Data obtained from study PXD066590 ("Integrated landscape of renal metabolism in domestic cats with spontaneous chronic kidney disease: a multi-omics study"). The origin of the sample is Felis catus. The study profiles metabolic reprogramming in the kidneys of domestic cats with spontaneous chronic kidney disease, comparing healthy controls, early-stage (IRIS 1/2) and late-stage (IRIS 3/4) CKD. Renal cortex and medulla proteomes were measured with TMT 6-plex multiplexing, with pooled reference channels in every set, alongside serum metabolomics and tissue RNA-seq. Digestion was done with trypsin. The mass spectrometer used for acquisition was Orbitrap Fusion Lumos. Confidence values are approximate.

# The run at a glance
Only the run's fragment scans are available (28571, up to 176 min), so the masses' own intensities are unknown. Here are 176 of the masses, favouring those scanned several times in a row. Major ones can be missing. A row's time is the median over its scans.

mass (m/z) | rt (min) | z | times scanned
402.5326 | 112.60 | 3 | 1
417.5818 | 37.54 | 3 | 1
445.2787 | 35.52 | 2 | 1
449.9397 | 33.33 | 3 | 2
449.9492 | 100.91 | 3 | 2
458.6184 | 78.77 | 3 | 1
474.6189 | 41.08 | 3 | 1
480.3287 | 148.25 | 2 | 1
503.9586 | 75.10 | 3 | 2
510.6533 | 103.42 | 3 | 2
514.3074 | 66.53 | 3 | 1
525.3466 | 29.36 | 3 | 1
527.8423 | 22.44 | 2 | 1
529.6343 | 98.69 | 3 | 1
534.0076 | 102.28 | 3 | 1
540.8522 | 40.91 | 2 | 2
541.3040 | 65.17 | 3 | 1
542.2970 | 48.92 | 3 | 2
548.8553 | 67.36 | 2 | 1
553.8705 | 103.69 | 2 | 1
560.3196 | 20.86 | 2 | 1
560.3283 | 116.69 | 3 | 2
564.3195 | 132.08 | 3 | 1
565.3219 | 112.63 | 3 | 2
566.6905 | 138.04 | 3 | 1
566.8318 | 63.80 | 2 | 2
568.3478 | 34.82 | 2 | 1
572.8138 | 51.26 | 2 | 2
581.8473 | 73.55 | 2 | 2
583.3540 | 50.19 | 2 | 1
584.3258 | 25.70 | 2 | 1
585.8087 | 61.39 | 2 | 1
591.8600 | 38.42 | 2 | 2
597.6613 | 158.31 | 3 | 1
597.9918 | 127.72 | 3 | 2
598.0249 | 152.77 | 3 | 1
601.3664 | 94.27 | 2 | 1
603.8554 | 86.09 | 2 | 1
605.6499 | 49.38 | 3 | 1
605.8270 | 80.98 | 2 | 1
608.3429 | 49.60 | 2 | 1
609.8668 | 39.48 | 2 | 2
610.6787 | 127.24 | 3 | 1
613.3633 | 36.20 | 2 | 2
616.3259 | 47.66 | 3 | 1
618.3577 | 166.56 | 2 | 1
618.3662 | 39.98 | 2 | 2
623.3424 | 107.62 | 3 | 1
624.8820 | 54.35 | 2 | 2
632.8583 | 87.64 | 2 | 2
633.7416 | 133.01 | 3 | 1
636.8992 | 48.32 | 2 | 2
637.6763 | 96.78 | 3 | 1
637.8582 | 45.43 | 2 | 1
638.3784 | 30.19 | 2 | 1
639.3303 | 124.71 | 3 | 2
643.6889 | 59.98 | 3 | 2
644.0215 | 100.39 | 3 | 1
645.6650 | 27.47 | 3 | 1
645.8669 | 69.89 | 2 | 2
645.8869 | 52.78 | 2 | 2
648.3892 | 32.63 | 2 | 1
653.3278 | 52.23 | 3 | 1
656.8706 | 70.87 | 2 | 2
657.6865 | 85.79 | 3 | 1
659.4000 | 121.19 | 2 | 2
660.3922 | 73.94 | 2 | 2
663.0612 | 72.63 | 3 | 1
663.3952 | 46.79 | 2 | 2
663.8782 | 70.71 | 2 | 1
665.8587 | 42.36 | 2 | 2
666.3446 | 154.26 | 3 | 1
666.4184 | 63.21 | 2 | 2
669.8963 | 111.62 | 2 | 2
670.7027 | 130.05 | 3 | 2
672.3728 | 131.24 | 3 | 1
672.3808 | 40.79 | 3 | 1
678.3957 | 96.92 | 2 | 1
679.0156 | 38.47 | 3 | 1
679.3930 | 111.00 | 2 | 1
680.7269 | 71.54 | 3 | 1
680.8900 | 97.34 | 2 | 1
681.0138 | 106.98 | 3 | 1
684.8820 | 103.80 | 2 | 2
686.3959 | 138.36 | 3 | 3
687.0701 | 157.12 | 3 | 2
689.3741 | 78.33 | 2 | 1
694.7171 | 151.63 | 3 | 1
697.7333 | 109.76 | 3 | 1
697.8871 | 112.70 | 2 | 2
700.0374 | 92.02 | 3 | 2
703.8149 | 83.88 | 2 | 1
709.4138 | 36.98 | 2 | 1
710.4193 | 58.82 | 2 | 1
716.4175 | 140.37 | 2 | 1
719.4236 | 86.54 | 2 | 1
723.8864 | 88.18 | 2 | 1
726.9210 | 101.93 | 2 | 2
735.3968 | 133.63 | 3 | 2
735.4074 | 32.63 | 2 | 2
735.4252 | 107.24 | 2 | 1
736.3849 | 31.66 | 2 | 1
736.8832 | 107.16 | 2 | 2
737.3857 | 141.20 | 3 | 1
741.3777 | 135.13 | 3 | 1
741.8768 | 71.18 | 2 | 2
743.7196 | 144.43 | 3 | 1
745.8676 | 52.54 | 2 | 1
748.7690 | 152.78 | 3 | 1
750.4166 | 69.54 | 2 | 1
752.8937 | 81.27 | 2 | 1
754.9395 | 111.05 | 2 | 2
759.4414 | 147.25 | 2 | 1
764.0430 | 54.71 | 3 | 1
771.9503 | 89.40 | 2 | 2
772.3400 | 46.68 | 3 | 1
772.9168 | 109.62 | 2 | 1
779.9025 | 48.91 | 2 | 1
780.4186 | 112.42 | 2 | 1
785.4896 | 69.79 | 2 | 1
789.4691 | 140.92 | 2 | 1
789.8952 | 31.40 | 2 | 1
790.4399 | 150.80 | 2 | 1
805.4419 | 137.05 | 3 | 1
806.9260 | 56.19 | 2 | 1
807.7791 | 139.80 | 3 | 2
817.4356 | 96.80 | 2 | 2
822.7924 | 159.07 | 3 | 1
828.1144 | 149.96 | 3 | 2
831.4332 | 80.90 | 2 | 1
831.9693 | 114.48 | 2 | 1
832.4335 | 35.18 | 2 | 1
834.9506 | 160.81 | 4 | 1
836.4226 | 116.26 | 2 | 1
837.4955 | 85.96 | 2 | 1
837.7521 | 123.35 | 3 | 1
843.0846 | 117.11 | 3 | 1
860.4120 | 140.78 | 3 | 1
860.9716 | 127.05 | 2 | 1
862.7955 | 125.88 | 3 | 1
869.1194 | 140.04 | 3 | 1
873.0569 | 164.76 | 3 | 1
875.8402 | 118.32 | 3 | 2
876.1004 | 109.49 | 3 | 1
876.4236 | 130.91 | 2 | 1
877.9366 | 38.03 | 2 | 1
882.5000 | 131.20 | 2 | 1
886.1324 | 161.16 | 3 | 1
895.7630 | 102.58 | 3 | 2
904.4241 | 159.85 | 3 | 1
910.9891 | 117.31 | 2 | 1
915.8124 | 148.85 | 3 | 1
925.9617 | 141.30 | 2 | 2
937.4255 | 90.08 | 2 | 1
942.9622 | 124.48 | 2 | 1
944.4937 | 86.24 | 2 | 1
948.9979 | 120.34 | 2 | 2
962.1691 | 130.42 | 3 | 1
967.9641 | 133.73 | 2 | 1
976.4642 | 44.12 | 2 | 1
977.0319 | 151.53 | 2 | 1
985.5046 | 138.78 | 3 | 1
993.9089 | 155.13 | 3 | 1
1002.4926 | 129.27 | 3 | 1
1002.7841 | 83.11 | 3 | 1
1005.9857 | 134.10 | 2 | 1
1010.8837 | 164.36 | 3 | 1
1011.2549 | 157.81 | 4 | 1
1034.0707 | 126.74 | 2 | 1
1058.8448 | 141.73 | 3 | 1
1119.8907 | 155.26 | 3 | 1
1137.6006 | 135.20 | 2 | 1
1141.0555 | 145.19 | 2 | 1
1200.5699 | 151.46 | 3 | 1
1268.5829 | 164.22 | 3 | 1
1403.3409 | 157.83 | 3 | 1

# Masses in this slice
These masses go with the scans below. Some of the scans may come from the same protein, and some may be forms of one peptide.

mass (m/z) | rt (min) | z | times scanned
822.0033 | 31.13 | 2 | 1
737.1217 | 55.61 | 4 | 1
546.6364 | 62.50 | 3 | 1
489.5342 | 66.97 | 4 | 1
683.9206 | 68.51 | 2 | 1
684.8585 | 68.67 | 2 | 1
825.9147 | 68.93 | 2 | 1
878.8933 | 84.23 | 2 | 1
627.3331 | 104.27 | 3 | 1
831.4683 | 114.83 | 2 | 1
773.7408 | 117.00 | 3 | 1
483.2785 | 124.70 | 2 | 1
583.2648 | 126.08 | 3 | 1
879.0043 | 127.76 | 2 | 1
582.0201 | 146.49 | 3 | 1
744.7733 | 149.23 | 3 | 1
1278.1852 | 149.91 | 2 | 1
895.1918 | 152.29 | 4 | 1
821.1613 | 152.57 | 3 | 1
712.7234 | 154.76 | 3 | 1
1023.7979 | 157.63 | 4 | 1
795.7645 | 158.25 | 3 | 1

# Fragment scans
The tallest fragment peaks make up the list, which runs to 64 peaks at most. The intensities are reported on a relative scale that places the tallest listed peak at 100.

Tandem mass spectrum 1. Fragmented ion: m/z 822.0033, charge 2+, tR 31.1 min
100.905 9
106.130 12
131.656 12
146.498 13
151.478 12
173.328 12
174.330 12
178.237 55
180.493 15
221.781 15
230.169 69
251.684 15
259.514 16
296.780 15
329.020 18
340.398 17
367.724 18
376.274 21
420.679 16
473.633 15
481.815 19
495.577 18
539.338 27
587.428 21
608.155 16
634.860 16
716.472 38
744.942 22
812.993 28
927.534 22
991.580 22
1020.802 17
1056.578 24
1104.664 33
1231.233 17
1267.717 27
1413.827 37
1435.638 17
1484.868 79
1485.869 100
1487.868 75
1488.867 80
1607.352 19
Suggested sequence: (tmt)-K(tmt)ETSSLYK(tmt)
Conf.: 98%
Also possible: n/a
Protein: NIPSNAP domain-containing protein (NIPSNAP2, A0ABI7XNY6)
Marked peaks:
m/z 230.169: tag ion
m/z 716.472: b2
m/z 1104.664: b6
m/z 812.993: prec-H2O^2+
m/z 1267.717: b7
m/z 539.338: y2
m/z 1056.578: y7
m/z 927.534: y6
m/z 991.580: b5
m/z 587.428: b1
m/z 376.274: y1

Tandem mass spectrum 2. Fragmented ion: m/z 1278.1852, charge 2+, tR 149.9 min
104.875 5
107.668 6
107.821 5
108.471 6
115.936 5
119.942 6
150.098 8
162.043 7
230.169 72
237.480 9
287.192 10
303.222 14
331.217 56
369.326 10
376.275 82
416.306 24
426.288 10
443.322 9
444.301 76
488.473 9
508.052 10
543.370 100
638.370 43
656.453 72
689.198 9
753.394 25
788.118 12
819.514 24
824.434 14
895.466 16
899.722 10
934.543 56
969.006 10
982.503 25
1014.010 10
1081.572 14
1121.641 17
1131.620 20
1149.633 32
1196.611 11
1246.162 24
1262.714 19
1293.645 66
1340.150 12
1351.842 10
Suggested sequence: (tmt)-TIVLYDTNLPDVSAADFDK(tmt)
Conf.: 99%
Also possible: n/a
Protein: Carbohydrate kinase PfkB domain-containing protein (KHK, A0ABI7XFM4)
Marked peaks:
m/z 543.370: b3
m/z 376.275: y1
m/z 444.301: b2
m/z 656.453: b4
m/z 230.169: tag ion
m/z 1293.645: y10
m/z 331.217: b1
m/z 934.543: b6
m/z 638.370: y3
m/z 1149.633: b8
m/z 982.503: y7
m/z 753.394: y4
m/z 819.514: b5
m/z 416.306: a2
m/z 1131.620: b8-H2O
m/z 1262.714: b9
m/z 1121.641: a8
m/z 895.466: y6
m/z 1081.572: y8
m/z 824.434: y5
m/z 303.222: a1
m/z 426.288: b2-H2O

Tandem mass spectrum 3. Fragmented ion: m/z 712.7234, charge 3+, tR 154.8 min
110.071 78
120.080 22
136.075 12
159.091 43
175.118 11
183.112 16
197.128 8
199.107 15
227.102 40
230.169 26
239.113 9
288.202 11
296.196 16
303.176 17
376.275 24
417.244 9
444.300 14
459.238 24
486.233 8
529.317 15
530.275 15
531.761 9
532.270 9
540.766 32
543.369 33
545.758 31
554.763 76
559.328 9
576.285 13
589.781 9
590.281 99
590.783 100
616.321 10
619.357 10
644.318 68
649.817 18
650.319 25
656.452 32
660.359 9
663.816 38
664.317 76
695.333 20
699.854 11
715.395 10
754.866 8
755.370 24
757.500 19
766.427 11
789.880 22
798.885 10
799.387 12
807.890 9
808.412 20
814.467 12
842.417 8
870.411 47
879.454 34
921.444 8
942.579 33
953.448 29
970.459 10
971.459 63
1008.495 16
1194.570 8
Suggested sequence: (tmt)-TLVLTGQWEALYDEIR
Conf.: 99%
Also possible: n/a
Protein: deoxyribose-phosphate aldolase (DERA, A0ABI7Z4I7)
Marked peaks:
m/z 159.091: imm W
m/z 879.454: y7
m/z 543.369: b3
m/z 942.579: b7
m/z 656.452: b4
m/z 230.169: tag ion
m/z 808.412: y6
m/z 695.333: y5
m/z 757.500: b5
m/z 1008.495: y8
m/z 444.300: b2
m/z 136.075: imm Y
m/z 175.118: y1
m/z 288.202: y2
m/z 417.244: y3
m/z 532.270: y4
m/z 1194.570: y9

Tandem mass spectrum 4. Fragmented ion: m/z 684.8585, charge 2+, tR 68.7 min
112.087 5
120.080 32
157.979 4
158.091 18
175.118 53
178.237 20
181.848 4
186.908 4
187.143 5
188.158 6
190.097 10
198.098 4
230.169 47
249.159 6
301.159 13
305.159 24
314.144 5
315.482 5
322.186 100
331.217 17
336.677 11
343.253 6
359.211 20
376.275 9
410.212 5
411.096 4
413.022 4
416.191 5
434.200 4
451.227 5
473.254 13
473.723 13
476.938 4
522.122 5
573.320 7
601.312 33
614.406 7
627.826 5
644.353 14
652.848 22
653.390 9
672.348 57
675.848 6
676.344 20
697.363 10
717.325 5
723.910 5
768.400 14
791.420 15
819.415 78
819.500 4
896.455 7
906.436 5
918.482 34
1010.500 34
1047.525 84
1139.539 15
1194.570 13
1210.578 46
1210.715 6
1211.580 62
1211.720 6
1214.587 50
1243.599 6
Suggested sequence: (tmt)-ENQAFVEFR
Conf.: 99%
Also possible: n/a
Protein: NIPSNAP domain-containing protein (NIPSNAP2, A0ABI7XNY6)
Marked peaks:
m/z 322.186: y2
m/z 1047.525: b7
m/z 819.415: b5
m/z 672.348: b4
m/z 175.118: y1
m/z 230.169: tag ion
m/z 1010.500: y8
m/z 918.482: b6
m/z 601.312: b3
m/z 120.080: imm F
m/z 305.159: y2-NH3
m/z 359.211: b1
m/z 676.344: prec-NH3^2+
m/z 158.091: y1-NH3
m/z 331.217: a1
m/z 791.420: a5
m/z 768.400: y6
m/z 644.353: a4
m/z 473.254: b2
m/z 697.363: y5
m/z 573.320: a3
m/z 896.455: y7
m/z 675.848: prec-H2O^2+
m/z 112.087: imm R-NH3
m/z 451.227: y3
m/z 314.144: int. NQA
m/z 434.200: y3-NH3

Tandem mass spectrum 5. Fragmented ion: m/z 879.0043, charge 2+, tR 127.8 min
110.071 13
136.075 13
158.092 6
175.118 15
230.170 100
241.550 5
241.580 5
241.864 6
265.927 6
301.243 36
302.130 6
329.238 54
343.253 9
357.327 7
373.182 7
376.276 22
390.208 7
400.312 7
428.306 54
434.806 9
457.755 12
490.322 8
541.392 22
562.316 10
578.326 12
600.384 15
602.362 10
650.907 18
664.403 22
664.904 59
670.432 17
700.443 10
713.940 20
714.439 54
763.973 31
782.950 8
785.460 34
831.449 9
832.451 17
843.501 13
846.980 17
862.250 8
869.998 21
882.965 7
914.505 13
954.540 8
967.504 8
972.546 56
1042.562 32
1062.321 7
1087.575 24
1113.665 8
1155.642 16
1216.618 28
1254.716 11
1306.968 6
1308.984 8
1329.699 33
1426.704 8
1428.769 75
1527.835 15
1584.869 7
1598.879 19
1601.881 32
Suggested sequence: (tmt)-VVIEDEQLVLGASR
Conf.: 99%
Also possible: n/a
Protein: Toll-like receptor 9 (TWF2, A0ABI8A3K9)
Marked peaks:
m/z 230.170: tag ion
m/z 1428.769: y13
m/z 972.546: y9
m/z 329.238: b1
m/z 428.306: b2
m/z 301.243: a1
m/z 785.460: b5
m/z 1329.699: y12
m/z 1042.562: b7
m/z 1216.618: y11
m/z 1087.575: y10
m/z 541.392: b3
m/z 869.998: prec-H2O^2+
m/z 670.432: b4
m/z 1155.642: b8
m/z 175.118: y1
m/z 914.505: b6
m/z 843.501: y8
m/z 1254.716: b9
m/z 602.362: y6
m/z 954.540: y9-H2O
m/z 373.182: y4-NH3
m/z 390.208: y4
m/z 400.312: a2
m/z 158.092: y1-NH3

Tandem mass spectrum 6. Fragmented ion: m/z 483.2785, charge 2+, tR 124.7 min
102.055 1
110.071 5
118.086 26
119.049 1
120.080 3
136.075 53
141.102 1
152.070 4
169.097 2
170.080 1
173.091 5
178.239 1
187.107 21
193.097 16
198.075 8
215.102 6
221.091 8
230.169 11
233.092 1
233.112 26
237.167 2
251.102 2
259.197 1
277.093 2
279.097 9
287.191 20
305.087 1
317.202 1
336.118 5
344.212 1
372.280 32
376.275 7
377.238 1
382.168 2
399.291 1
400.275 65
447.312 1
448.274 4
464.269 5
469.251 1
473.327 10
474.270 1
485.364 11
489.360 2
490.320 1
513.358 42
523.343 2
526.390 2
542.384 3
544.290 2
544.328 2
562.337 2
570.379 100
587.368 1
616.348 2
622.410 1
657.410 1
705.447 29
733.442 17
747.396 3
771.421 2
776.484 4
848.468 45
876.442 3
Suggested sequence: (tmt)-GIIGYDV
Conf.: 98%
Also possible: n/a
Protein: ATP synthase F(0) complex subunit g, mitochondrial (ATP5MG, A0ABI7Y1K6)
Marked peaks:
m/z 570.379: b4
m/z 400.275: b2
m/z 136.075: imm Y
m/z 848.468: b6
m/z 513.358: b3
m/z 372.280: a2
m/z 705.447: a5
m/z 118.086: y1
m/z 233.112: y2
m/z 287.191: b1
m/z 733.442: b5
m/z 193.097: int. GY-CO
m/z 230.169: tag ion
m/z 485.364: a3
m/z 279.097: int. YD
m/z 221.091: int. GY
m/z 215.102: y2-H2O
m/z 336.118: int. GYD
m/z 542.384: a4
m/z 251.102: int. YD-CO
m/z 474.270: prec-H2O^2+
m/z 259.197: a1

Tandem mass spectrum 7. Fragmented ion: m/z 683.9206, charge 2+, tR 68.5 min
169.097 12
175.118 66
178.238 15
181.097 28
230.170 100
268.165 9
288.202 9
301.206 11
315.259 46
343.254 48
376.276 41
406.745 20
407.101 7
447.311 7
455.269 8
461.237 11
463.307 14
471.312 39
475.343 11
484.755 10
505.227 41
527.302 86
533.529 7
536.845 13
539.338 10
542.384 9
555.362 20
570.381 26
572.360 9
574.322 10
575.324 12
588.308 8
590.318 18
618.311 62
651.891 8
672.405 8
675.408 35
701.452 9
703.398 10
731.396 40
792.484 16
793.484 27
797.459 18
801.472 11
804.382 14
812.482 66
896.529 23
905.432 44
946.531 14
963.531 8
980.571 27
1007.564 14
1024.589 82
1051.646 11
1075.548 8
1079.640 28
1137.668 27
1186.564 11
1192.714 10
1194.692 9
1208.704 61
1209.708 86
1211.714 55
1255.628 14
Suggested sequence: (tmt)-IQVNQPAVLR
Conf.: 99%
Also possible: n/a
Protein: deoxyribose-phosphate aldolase (DERA, A0ABI7Z4I7)
Marked peaks:
m/z 230.170: tag ion
m/z 1024.589: y9
m/z 812.482: b5
m/z 175.118: y1
m/z 343.254: b1
m/z 315.259: a1
m/z 471.312: b2
m/z 675.408: prec-NH3^2+
m/z 1079.640: b8
m/z 980.571: b7
m/z 570.381: b3
m/z 896.529: y8
m/z 555.362: y5
m/z 797.459: y7
m/z 1007.564: y9-NH3
m/z 1051.646: a8
m/z 1192.714: b9
m/z 268.165: int. PAV
m/z 288.202: y2
m/z 542.384: a3

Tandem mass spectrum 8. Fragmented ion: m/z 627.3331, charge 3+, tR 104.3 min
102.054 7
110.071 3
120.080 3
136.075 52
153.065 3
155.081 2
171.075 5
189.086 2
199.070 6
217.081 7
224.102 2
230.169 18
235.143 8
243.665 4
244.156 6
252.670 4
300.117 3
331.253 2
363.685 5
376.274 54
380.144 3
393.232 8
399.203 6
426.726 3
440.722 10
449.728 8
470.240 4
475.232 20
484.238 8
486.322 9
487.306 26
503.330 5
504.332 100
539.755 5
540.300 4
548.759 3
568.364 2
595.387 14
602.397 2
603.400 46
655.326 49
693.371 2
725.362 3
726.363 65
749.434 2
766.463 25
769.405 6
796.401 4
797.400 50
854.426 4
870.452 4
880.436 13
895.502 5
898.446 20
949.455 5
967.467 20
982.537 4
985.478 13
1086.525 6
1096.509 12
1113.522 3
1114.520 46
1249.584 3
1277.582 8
Suggested sequence: (tmt)-YFDAATSEYVQK(tmt)
Conf.: 99%
Also possible: n/a
Protein: Fructose-1,6-bisphosphatase isozyme 2 (FBP2, A0ABI7WG32)
Marked peaks:
m/z 504.332: y2
m/z 726.363: b4
m/z 376.274: y1
m/z 136.075: imm Y
m/z 797.400: b5
m/z 655.326: b3
m/z 603.400: y3
m/z 1114.520: b8
m/z 487.306: y2-NH3
m/z 766.463: y4
m/z 898.446: b6
m/z 967.467: b7-H2O
m/z 230.169: tag ion
m/z 985.478: b7
m/z 880.436: b6-H2O
m/z 1096.509: b8-H2O
m/z 486.322: y2-H2O
m/z 1277.582: b9
m/z 393.232: b1
m/z 102.054: imm E
m/z 217.081: int. SE
m/z 244.156: y2-NH3^2+
m/z 199.070: int. SE-H2O
m/z 769.405: a5
m/z 1086.525: a8
m/z 171.075: int. TS-H2O
m/z 895.502: y5
m/z 982.537: y6
m/z 540.300: b2
m/z 870.452: a6
m/z 252.670: y2^2+
m/z 1249.584: a9
m/z 380.144: int. SEY
m/z 120.080: imm F
m/z 189.086: int. TS
m/z 749.434: y4-NH3

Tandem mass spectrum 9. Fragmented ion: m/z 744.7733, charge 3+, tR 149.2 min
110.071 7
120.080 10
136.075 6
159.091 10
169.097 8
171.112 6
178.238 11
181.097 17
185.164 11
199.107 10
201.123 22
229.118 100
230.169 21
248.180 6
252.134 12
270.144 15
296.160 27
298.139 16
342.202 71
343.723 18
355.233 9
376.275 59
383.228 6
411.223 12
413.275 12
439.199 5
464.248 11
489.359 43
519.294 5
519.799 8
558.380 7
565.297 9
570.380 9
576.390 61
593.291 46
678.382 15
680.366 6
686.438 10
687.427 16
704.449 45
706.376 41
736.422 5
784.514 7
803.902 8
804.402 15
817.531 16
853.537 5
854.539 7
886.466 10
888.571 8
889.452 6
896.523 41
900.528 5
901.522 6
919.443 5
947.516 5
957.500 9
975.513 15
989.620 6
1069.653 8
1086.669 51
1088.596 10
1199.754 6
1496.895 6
Suggested sequence: VELVPPTPAEIPTAIQSLK(tmt)
Conf.: 99%
Also possible: n/a
Protein: ATP synthase F(0) complex subunit g, mitochondrial (ATP5MG, A0ABI7Y1K6)
Marked peaks:
m/z 229.118: b2
m/z 342.202: b3
m/z 576.390: y3
m/z 376.275: y1
m/z 1086.669: y8
m/z 593.291: int. PPTPAE
m/z 704.449: y4
m/z 489.359: y2
m/z 896.523: y15^2+
m/z 296.160: int. PPT
m/z 201.123: a2
m/z 230.169: tag ion
m/z 343.723: y4-H2O^2+
m/z 181.097: int. PT-H2O
m/z 298.139: int. PAE
m/z 687.427: y4-NH3
m/z 817.531: y5
m/z 270.144: int. TPA
m/z 252.134: int. TPA-H2O
m/z 411.223: int. PAEI
m/z 464.248: int. PPTPA
m/z 199.107: int. PT
m/z 686.438: y4-H2O
m/z 169.097: int. PA
m/z 1069.653: y8-NH3
m/z 888.571: y6
m/z 558.380: y3-H2O
m/z 1496.895: y12
m/z 383.228: int. IPTA
m/z 989.620: y7
m/z 171.112: int. PT-CO
m/z 1199.754: y9
m/z 736.422: b7

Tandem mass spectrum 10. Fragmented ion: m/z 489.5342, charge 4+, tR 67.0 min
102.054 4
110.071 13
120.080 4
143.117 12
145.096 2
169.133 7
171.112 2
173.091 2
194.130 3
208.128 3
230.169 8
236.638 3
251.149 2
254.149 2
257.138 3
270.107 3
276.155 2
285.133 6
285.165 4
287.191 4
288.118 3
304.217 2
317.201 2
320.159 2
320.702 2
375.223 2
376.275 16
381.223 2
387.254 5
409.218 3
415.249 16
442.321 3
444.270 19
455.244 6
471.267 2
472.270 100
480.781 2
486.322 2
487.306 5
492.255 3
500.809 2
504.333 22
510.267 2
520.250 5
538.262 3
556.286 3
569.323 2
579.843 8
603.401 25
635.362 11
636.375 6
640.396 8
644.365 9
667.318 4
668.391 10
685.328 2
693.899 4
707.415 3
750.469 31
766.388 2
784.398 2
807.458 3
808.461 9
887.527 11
Suggested sequence: (tmt)-GQGPVEGTIHFVQK(tmt)
Conf.: 99%
Also possible: n/a
Protein: Superoxide dismutase [Cu-Zn] (A0ABI7XFM9)
Marked peaks:
m/z 472.270: b3
m/z 750.469: y4
m/z 603.401: y3
m/z 504.333: y2
m/z 444.270: y5^2+
m/z 376.275: y1
m/z 415.249: b2
m/z 110.071: imm H
m/z 887.527: y5
m/z 635.362: y9-H2O^2+
m/z 668.391: b5
m/z 644.365: y9^2+
m/z 640.396: a5
m/z 579.843: y8^2+
m/z 230.169: tag ion
m/z 455.244: b3-NH3
m/z 285.133: int. HF
m/z 387.254: a2
m/z 487.306: y2-NH3
m/z 693.899: y10^2+
m/z 102.054: imm E
m/z 287.191: b1
m/z 120.080: imm F
m/z 409.218: int. GTIH
m/z 257.138: int. HF-CO
m/z 288.118: int. EGT
m/z 270.107: int. EGT-H2O
m/z 251.149: int. IH
m/z 254.149: int. GPV
m/z 569.323: b4
m/z 500.809: y6^2+
m/z 486.322: y2-H2O

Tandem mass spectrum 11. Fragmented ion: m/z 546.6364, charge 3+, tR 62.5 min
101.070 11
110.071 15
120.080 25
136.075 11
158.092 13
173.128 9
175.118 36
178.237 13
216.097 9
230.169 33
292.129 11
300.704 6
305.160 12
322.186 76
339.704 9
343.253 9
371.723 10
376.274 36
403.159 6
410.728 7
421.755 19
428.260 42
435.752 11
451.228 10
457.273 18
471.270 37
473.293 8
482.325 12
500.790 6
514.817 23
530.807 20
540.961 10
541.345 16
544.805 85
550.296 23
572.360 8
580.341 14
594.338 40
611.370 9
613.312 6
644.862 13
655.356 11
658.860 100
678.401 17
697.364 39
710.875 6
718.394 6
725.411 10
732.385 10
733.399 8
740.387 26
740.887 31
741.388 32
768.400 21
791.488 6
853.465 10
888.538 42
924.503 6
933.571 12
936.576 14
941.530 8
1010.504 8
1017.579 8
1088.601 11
Compared with scan 4, this peptide measures about 269.18 Da heavier. Shared peaks include that scan's y1, y2, y3, y5, y6 and y8. Moved by the same mass: scan 4's b4 to 941.530 (b6 here), b5 to 1088.601 (b7 here).
Suggested sequence: (tmt)-LRENQAFVEFR
Conf.: 99%
Also possible: n/a
Protein: NIPSNAP domain-containing protein (NIPSNAP2, A0ABI7XNY6)
Marked peaks:
m/z 658.860: b9^2+
m/z 544.805: b7^2+
m/z 322.186: y2
m/z 594.338: b8^2+
m/z 697.364: y5
m/z 471.270: b6^2+
m/z 175.118: y1
m/z 230.169: tag ion
m/z 120.080: imm F
m/z 550.296: y4
m/z 768.400: y6
m/z 158.092: y1-NH3
m/z 482.325: b2-NH3
m/z 305.160: y2-NH3
m/z 101.070: imm Q
m/z 1088.601: b7
m/z 435.752: b5^2+
m/z 451.228: y3
m/z 540.961: prec-NH3^3+
m/z 725.411: b4-NH3
m/z 371.723: b4^2+
m/z 853.465: b5-NH3
m/z 343.253: b1
m/z 611.370: b3-NH3
m/z 941.530: b6
m/z 1010.504: y8
m/z 924.503: b6-NH3

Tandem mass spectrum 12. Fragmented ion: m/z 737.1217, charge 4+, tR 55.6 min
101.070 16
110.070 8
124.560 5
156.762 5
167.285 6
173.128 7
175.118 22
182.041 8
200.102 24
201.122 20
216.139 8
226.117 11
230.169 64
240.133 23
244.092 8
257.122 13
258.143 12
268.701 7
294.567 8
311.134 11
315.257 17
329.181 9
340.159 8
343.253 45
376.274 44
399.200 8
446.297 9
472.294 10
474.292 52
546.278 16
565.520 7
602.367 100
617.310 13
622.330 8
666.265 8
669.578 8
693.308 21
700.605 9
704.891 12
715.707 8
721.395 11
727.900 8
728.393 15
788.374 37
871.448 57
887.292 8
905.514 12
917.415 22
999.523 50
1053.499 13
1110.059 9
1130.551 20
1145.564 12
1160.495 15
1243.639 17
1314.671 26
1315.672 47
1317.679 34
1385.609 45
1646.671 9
Suggested sequence: LSGAQAQALGLVNHTVPQNEEGNAAYHR
Conf.: 90%
Also possible: n/a
Protein: Enoyl-CoA hydratase domain containing 2 (ECHDC2, A0ABI7ZA72)
Marked peaks:
m/z 1385.609: y12
m/z 788.374: y7
m/z 240.133: b3-H2O
m/z 917.415: y8
m/z 175.118: y1
m/z 693.308: y12^2+
m/z 201.122: b2
m/z 546.278: y4
m/z 101.070: imm Q
m/z 1160.495: y10
m/z 1053.499: y19^2+
m/z 617.310: y5
m/z 257.122: int. GAQ
m/z 258.143: b3
m/z 1145.564: y21^2+
m/z 329.181: b4
m/z 110.070: imm H
m/z 340.159: int. PQN
m/z 173.128: a2

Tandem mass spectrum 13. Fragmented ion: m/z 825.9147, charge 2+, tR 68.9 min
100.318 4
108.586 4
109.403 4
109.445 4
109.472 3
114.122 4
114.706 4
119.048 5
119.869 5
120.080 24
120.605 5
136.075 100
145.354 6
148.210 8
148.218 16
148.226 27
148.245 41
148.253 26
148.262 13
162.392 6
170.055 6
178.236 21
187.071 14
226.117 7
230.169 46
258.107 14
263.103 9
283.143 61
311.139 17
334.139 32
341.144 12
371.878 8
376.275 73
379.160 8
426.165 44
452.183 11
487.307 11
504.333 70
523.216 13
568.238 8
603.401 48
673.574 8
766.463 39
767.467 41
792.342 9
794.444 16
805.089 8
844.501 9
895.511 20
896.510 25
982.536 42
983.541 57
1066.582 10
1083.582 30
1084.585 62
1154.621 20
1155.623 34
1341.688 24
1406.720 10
Against scan 8, this peptide measures about 229.16 Da lighter. Recurring here: scan 8's y1, y2, y3, y4, y5 and y6. Moved by the same mass: scan 8's b2 to 311.139, b3 to 426.165, b5 to 568.238.
Suggested sequence: YFDAATSEYVQK(tmt)
Conf.: 99%
Also possible: n/a
Protein: Fructose-1,6-bisphosphatase isozyme 2 (FBP2, A0ABI7WG32)
Marked peaks:
m/z 136.075: imm Y
m/z 376.275: y1
m/z 504.333: y2
m/z 283.143: a2
m/z 603.401: y3
m/z 230.169: tag ion
m/z 426.165: b3
m/z 982.536: y6
m/z 766.463: y4
m/z 334.139: int. FDA
m/z 1083.582: y7
m/z 120.080: imm F
m/z 1154.621: y8
m/z 895.511: y5
m/z 311.139: b2
m/z 187.071: int. DA
m/z 258.107: int. DAA
m/z 487.307: y2-NH3
m/z 263.103: int. FD
m/z 568.238: b5

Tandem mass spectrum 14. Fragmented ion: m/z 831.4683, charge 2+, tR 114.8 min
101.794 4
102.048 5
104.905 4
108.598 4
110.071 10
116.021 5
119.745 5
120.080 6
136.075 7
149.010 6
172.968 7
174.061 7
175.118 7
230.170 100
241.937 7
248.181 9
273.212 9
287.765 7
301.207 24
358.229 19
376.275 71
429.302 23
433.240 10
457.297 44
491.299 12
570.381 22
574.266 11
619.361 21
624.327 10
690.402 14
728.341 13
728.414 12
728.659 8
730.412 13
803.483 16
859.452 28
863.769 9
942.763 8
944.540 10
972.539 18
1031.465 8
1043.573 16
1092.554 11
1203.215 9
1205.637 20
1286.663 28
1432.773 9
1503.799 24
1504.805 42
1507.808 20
Suggested sequence: (tmt)-AGVLC(cam)ELAQDK(tmt)
Conf.: 99%
Also possible: n/a
Protein: Catenin beta 1 (CTNNB1, A0ABI7WMP4)
Marked peaks:
m/z 230.170: tag ion
m/z 376.275: y1
m/z 457.297: b3
m/z 1286.663: b10
m/z 859.452: b6
m/z 301.207: b1
m/z 429.302: a3
m/z 570.381: b4
m/z 619.361: y3
m/z 1205.637: y8
m/z 358.229: b2
m/z 972.539: b7
m/z 1043.573: b8
m/z 803.483: y5
m/z 690.402: y4
m/z 730.412: b5
m/z 491.299: y2
m/z 1092.554: y7
m/z 944.540: a7
m/z 273.212: a1

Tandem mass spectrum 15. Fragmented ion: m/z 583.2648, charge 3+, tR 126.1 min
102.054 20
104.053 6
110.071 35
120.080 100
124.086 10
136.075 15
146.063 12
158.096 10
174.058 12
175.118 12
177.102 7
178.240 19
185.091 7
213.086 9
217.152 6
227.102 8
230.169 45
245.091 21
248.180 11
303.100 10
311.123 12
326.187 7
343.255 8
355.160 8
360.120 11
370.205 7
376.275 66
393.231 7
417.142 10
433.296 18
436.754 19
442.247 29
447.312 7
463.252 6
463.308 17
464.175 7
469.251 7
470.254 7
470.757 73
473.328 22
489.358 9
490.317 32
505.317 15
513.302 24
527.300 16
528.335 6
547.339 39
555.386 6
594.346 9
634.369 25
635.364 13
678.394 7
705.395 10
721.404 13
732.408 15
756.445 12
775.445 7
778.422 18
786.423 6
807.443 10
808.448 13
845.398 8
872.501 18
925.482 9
Suggested sequence: (ac)-MEGGFGSDFGSSGGGK(tmt)
Conf.: 99%
Also possible: n/a
Protein: Mitochondrial import inner membrane translocase subunit (TIMM13, A0ABI7YMX0)
Marked peaks:
m/z 120.080: imm F
m/z 376.275: y1
m/z 230.169: tag ion
m/z 547.339: y4
m/z 490.317: y3
m/z 634.369: y5
m/z 102.054: imm E
m/z 778.422: y7
m/z 433.296: y2
m/z 721.404: y6
m/z 146.063: a1
m/z 174.058: b1
m/z 360.120: b3
m/z 417.142: b4
m/z 303.100: b2
m/z 104.053: imm M
m/z 217.152: y2^2+
m/z 463.252: y8^2+

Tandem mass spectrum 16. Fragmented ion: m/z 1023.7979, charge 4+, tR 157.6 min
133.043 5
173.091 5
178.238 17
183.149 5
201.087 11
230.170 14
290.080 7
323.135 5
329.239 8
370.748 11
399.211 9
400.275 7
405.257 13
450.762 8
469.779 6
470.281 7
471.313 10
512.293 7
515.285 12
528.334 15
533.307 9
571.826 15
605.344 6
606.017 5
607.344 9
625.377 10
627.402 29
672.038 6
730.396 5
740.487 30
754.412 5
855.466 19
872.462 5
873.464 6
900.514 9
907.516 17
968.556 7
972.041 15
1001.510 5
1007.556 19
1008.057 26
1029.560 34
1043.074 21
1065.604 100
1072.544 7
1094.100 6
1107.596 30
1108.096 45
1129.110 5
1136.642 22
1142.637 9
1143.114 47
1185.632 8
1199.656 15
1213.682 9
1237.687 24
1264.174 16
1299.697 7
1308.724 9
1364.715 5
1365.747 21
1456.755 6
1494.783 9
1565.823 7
Suggested sequence: (tmt)-VAAGVLC(cam)ELAQDK(tmt)EAAEAIEAEGATAPLTELLHSR
Conf.: 99%
Also possible: n/a
Protein: Catenin beta 1 (CTNNB1, A0ABI7WMP4)
Marked peaks:
m/z 1065.604: y9
m/z 1143.114: b18^2+
m/z 1108.096: b17^2+ M+1
m/z 1029.560: b8
m/z 740.487: b6
m/z 1107.596: b17^2+
m/z 627.402: b5
m/z 1008.057: b15^2+ M+1
m/z 1237.687: y11
m/z 1136.642: y10
m/z 1043.074: b16^2+
m/z 1365.747: y13
m/z 855.466: y7
m/z 1007.556: b15^2+
m/z 907.516: b13^2+
m/z 1264.174: b20^2+
m/z 528.334: b4
m/z 972.041: b14^2+
m/z 1199.656: b19^2+
m/z 230.170: tag ion
m/z 201.087: int. EA
m/z 471.313: b3
m/z 625.377: y5
m/z 900.514: b7
m/z 533.307: y9^2+
m/z 1142.637: b9
m/z 399.211: y3
m/z 1308.724: y12
m/z 1213.682: b10
m/z 1494.783: y14
m/z 329.239: b1
m/z 1565.823: y15
m/z 968.556: y8
m/z 400.275: b2
m/z 1299.697: b21^2+
m/z 290.080: int. C(cam)E
m/z 512.293: y4
m/z 1456.755: b12
m/z 730.396: int. QDK(tmt)E
m/z 133.043: imm C(cam)
m/z 173.091: int. AT

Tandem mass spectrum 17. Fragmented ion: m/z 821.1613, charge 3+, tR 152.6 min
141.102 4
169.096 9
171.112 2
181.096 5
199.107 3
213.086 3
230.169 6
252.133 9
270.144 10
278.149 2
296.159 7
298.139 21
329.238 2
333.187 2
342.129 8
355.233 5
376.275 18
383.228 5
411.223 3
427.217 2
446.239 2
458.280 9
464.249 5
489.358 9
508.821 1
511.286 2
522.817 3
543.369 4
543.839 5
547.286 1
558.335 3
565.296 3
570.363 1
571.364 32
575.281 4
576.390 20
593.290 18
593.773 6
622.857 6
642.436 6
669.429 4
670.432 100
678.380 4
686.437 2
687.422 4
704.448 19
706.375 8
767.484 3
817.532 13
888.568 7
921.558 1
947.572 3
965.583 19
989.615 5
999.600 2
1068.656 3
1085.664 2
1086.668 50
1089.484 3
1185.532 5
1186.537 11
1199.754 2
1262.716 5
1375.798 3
Relative to scan 9, the neutral mass is about 229.16 Da heavier. Shared peaks include that scan's y2, y3, y4, y5, y6, y7, y8 and y9. Shifted by that mass: that scan's b2 to 458.280, b3 to 571.364, b7 to 965.583.
Suggested sequence: (tmt)-VELVPPTPAEIPTAIQSLK(tmt)
Conf.: 99%
Also possible: n/a
Protein: ATP synthase F(0) complex subunit g, mitochondrial (ATP5MG, A0ABI7Y1K6)
Marked peaks:
m/z 670.432: b4
m/z 1086.668: y8
m/z 571.364: b3
m/z 298.139: int. PAE
m/z 576.390: y3
m/z 704.448: y4
m/z 965.583: b7
m/z 593.290: int. PPTPAE
m/z 376.275: y1
m/z 817.532: y5
m/z 270.144: int. TPA
m/z 489.358: y2
m/z 458.280: b2
m/z 252.133: int. TPA-H2O
m/z 169.096: int. PA
m/z 296.159: int. PPT
m/z 888.568: y6
m/z 230.169: tag ion
m/z 642.436: a4
m/z 181.096: int. PT-H2O
m/z 989.615: y7
m/z 543.839: y8^2+
m/z 1262.716: b10
m/z 464.249: int. PPTPA
m/z 383.228: int. IPTA
m/z 687.422: y4-NH3
m/z 543.369: a3
m/z 141.102: int. PA-CO
m/z 1068.656: y8-H2O
m/z 767.484: b5
m/z 1375.798: b11
m/z 947.572: b7-H2O
m/z 411.223: int. PAEI
m/z 199.107: int. PT
m/z 278.149: int. PPT-H2O
m/z 329.238: b1
m/z 686.437: y4-H2O
m/z 171.112: int. PT-CO
m/z 1199.754: y9
m/z 511.286: int. PTAIQ

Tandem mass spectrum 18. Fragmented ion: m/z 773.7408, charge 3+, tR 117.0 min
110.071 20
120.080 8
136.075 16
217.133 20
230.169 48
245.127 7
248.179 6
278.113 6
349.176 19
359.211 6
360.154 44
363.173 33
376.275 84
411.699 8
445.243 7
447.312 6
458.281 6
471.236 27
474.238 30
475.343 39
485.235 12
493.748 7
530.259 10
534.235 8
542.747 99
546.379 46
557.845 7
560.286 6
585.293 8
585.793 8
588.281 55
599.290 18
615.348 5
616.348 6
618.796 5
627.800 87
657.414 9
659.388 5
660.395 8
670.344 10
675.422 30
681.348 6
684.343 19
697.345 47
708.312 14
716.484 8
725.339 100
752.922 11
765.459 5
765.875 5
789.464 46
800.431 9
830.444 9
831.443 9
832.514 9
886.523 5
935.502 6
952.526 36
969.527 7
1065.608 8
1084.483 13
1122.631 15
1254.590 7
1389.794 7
Suggested sequence: (tmt)-EDNHPFDLGLYNEAVK(tmt)
Conf.: 99%
Also possible: n/a
Protein: Replication protein A3 (RPA3, A0ABI7WGD0)
Marked peaks:
m/z 725.339: b4
m/z 542.747: b7^2+
m/z 627.800: b9^2+
m/z 376.275: y1
m/z 588.281: b3
m/z 230.169: tag ion
m/z 697.345: a4
m/z 789.464: y5
m/z 546.379: y3
m/z 360.154: int. PFD
m/z 475.343: y2
m/z 952.526: y6
m/z 363.173: b4^2+
m/z 474.238: b2
m/z 675.422: y4
m/z 110.071: imm H
m/z 217.133: int. PF-CO
m/z 684.343: b10^2+
m/z 599.290: b8^2+
m/z 136.075: imm Y
m/z 1122.631: y8
m/z 708.312: b4-NH3
m/z 1084.483: b7
m/z 485.235: b6^2+
m/z 530.259: int. PFDLG
m/z 657.414: y4-H2O
m/z 1065.608: y7
m/z 120.080: imm F
m/z 411.699: b5^2+
m/z 534.235: b7-NH3^2+
m/z 1254.590: b9
m/z 245.127: int. PF
m/z 278.113: int. YN
m/z 560.286: a3
m/z 935.502: y6-NH3
m/z 359.211: b1
m/z 618.796: b9-H2O^2+
m/z 765.875: b11^2+

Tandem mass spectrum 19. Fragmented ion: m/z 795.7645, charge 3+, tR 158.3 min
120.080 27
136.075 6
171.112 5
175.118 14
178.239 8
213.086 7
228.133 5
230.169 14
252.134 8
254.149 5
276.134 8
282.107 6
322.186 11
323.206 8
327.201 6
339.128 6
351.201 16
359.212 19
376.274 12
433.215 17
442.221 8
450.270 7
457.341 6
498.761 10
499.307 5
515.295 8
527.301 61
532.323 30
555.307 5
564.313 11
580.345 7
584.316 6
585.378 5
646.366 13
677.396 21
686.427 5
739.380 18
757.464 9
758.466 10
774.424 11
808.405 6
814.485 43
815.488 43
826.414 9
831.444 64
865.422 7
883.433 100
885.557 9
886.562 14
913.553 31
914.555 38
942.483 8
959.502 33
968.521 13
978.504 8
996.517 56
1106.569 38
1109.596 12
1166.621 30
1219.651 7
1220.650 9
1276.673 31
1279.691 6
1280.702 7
Suggested sequence: (tmt)-EPAPDSGLLGLFQGQNPLFR
Conf.: 99%
Also possible: n/a
Protein: Isochorismatase domain containing 2 (A0ABI7ZZG6)
Marked peaks:
m/z 883.433: b7
m/z 831.444: y7
m/z 527.301: b3
m/z 996.517: b8
m/z 1106.569: y9
m/z 959.502: y8
m/z 1276.673: y11
m/z 532.323: y4
m/z 1166.621: b10
m/z 120.080: imm F
m/z 359.212: b1
m/z 739.380: b5
m/z 230.169: tag ion
m/z 175.118: y1
m/z 968.521: a8
m/z 646.366: y5
m/z 1109.596: b9
m/z 774.424: y6
m/z 322.186: y2
m/z 1220.650: y10 M+1
m/z 826.414: b6
m/z 515.295: y4-NH3
m/z 942.483: y8-NH3
m/z 276.134: int. FQ
m/z 978.504: b8-H2O
m/z 865.422: b7-H2O
m/z 1219.651: y10
m/z 213.086: int. PD
m/z 808.405: b6-H2O
m/z 171.112: int. GL
m/z 499.307: a3

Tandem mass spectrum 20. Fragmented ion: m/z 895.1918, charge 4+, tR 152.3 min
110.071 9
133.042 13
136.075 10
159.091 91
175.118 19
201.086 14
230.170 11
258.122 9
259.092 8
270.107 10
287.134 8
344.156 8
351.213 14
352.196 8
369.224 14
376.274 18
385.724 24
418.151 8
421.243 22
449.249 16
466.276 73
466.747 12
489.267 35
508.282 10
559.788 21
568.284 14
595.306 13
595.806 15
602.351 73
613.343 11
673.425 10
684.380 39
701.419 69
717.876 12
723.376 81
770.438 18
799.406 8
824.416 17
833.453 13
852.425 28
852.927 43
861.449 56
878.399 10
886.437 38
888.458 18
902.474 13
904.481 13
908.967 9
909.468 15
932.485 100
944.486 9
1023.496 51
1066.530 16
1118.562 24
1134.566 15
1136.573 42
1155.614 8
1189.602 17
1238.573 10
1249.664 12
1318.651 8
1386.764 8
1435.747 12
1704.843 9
Suggested sequence: (tmt)-GAMLVC(cam)AWAEEGADALGPDGQLLHSDAFPPPR
Conf.: 99%
Also possible: n/a
Protein: Carbohydrate kinase PfkB domain-containing protein (KHK, A0ABI7XFM4)
Marked peaks:
m/z 932.485: b7
m/z 159.091: imm W
m/z 466.276: y4
m/z 602.351: b4
m/z 701.419: b5
m/z 861.449: b6
m/z 1023.496: y9
m/z 852.927: y16^2+ M+1
m/z 1136.573: y10
m/z 684.380: y6
m/z 886.437: y8
m/z 489.267: b3
m/z 852.425: y16^2+
m/z 1118.562: b8
m/z 559.788: y10-H2O^2+
m/z 175.118: y1
m/z 1189.602: b9
m/z 449.249: y4-NH3
m/z 909.468: y17^2+ M+1
m/z 351.213: y3-H2O
m/z 369.224: y3
m/z 201.086: int. AE
m/z 133.042: imm C(cam)
m/z 833.453: a6
m/z 717.876: y13^2+
m/z 1249.664: y11
m/z 230.170: tag ion
m/z 613.343: y5
m/z 270.107: int. GPD
m/z 673.425: a5
m/z 944.486: y18^2+
m/z 110.071: imm H
m/z 258.122: int. AW
m/z 908.967: y17^2+
m/z 1318.651: b10
m/z 259.092: int. EE
m/z 352.196: y3-NH3
m/z 418.151: int. C(cam)AW
m/z 799.406: y7

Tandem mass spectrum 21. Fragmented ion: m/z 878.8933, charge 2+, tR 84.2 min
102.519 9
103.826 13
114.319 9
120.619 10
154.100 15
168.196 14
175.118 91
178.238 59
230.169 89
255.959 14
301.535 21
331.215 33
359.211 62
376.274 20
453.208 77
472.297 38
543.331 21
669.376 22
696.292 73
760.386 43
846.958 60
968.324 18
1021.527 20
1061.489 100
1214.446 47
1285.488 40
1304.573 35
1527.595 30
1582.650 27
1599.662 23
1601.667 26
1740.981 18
Suggested sequence: (tmt)-ELAGC(cam)WDQDYDR
Conf.: 99%
Also possible: n/a
Protein: Toll-like receptor 9 (TWF2, A0ABI8A3K9)
Marked peaks:
m/z 1061.489: b7
m/z 175.118: y1
m/z 230.169: tag ion
m/z 453.208: y3
m/z 696.292: y5
m/z 359.211: b1
m/z 1214.446: y9
m/z 760.386: b5
m/z 1285.488: y10
m/z 472.297: b2
m/z 1304.573: b9
m/z 331.215: a1
m/z 1582.650: b11
m/z 543.331: b3

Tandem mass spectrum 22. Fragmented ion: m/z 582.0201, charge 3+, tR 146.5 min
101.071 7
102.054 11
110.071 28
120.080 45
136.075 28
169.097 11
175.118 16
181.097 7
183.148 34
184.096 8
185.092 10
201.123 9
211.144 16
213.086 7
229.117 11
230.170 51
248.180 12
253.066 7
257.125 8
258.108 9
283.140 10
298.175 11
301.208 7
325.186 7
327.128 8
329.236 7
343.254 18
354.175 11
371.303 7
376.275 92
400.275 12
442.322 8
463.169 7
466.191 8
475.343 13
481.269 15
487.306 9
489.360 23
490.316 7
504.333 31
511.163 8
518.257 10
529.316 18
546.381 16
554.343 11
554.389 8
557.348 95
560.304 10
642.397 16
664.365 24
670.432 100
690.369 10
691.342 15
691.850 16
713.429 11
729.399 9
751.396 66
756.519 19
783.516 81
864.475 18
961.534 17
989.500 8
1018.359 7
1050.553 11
Suggested sequence: (tmt)-LVDLLPLSC(cam)QK(tmt)
Conf.: 99%
Also possible: n/a
Protein: Solute carrier family 5 member 6 (SLC5A6, A0ABI7X9A0)
Marked peaks:
m/z 670.432: b4
m/z 557.348: b3
m/z 376.275: y1
m/z 783.516: b5
m/z 751.396: y4
m/z 230.170: tag ion
m/z 183.148: int. LP-CO
m/z 504.333: y2
m/z 664.365: y3
m/z 864.475: y5
m/z 343.254: b1
m/z 961.534: y6
m/z 211.144: int. LP
m/z 481.269: y6^2+
m/z 298.175: int. PLS
m/z 229.117: int. DL
m/z 487.306: y2-NH3
m/z 201.123: int. LS
m/z 442.322: b2
m/z 101.071: imm Q

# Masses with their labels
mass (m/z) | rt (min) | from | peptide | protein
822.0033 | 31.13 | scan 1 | (tmt)-K(tmt)ETSSLYK(tmt) | NIPSNAP2
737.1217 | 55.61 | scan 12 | LSGAQAQALGLVNHTVPQNEEGNAAYHR | ECHDC2
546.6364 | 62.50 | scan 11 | (tmt)-LRENQAFVEFR | NIPSNAP2
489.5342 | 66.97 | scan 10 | (tmt)-GQGPVEGTIHFVQK(tmt) | Superoxide dismutase [Cu-Zn] (A0ABI7XFM9)
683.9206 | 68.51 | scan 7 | (tmt)-IQVNQPAVLR | DERA
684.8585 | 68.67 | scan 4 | (tmt)-ENQAFVEFR | NIPSNAP2
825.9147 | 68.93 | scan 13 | YFDAATSEYVQK(tmt) | FBP2
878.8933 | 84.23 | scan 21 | (tmt)-ELAGC(cam)WDQDYDR | TWF2
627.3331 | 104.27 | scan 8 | (tmt)-YFDAATSEYVQK(tmt) | FBP2
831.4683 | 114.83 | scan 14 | (tmt)-AGVLC(cam)ELAQDK(tmt) | CTNNB1
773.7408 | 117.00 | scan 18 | (tmt)-EDNHPFDLGLYNEAVK(tmt) | RPA3
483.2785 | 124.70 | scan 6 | (tmt)-GIIGYDV | ATP5MG
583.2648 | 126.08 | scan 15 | (ac)-MEGGFGSDFGSSGGGK(tmt) | TIMM13
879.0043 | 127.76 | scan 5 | (tmt)-VVIEDEQLVLGASR | TWF2
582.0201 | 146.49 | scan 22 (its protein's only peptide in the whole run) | (tmt)-LVDLLPLSC(cam)QK(tmt) | SLC5A6 (rests on one peptide)
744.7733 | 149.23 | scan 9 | VELVPPTPAEIPTAIQSLK(tmt) | ATP5MG
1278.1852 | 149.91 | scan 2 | (tmt)-TIVLYDTNLPDVSAADFDK(tmt) | KHK
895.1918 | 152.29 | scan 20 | (tmt)-GAMLVC(cam)AWAEEGADALGPDGQLLHSDAFPPPR | KHK
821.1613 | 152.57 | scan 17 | (tmt)-VELVPPTPAEIPTAIQSLK(tmt) | ATP5MG
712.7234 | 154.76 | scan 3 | (tmt)-TLVLTGQWEALYDEIR | DERA
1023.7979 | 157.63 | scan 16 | (tmt)-VAAGVLC(cam)ELAQDK(tmt)EAAEAIEAEGATAPLTELLHSR | CTNNB1
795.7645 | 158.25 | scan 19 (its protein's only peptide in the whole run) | (tmt)-EPAPDSGLLGLFQGQNPLFR | Isochorismatase domain containing 2 (A0ABI7ZZG6) (rests on one peptide)

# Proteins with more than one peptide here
- Scans 1, 4 and 11: 3 peptides of NIPSNAP domain-containing protein (NIPSNAP2, A0ABI7XNY6). These scans cover residues 68-75 and 144-154 of its 286 residues.
- Scans 2 and 20: 2 peptides of Carbohydrate kinase PfkB domain-containing protein (KHK, A0ABI7XFM4). These scans cover residues 154-172 and 263-294 of its 343 residues.
- Scans 3 and 7: 2 peptides of deoxyribose-phosphate aldolase (DERA, A0ABI7Z4I7). These scans cover residues 104-113 and 247-262 of its 404 residues.
- Scans 5 and 21: 2 peptides of Toll-like receptor 9 (TWF2, A0ABI8A3K9). These scans cover residues 30-55 of its 1324 residues.
- Scans 6, 9 and 17: 2 peptides of ATP synthase F(0) complex subunit g, mitochondrial (ATP5MG, A0ABI7Y1K6). These scans cover residues 36-54 and 97-103 of its 103 residues.
- Scans 14 and 16: 2 peptides of Catenin beta 1 (CTNNB1, A0ABI7WMP4). These scans cover residues 615-649 of its 783 residues.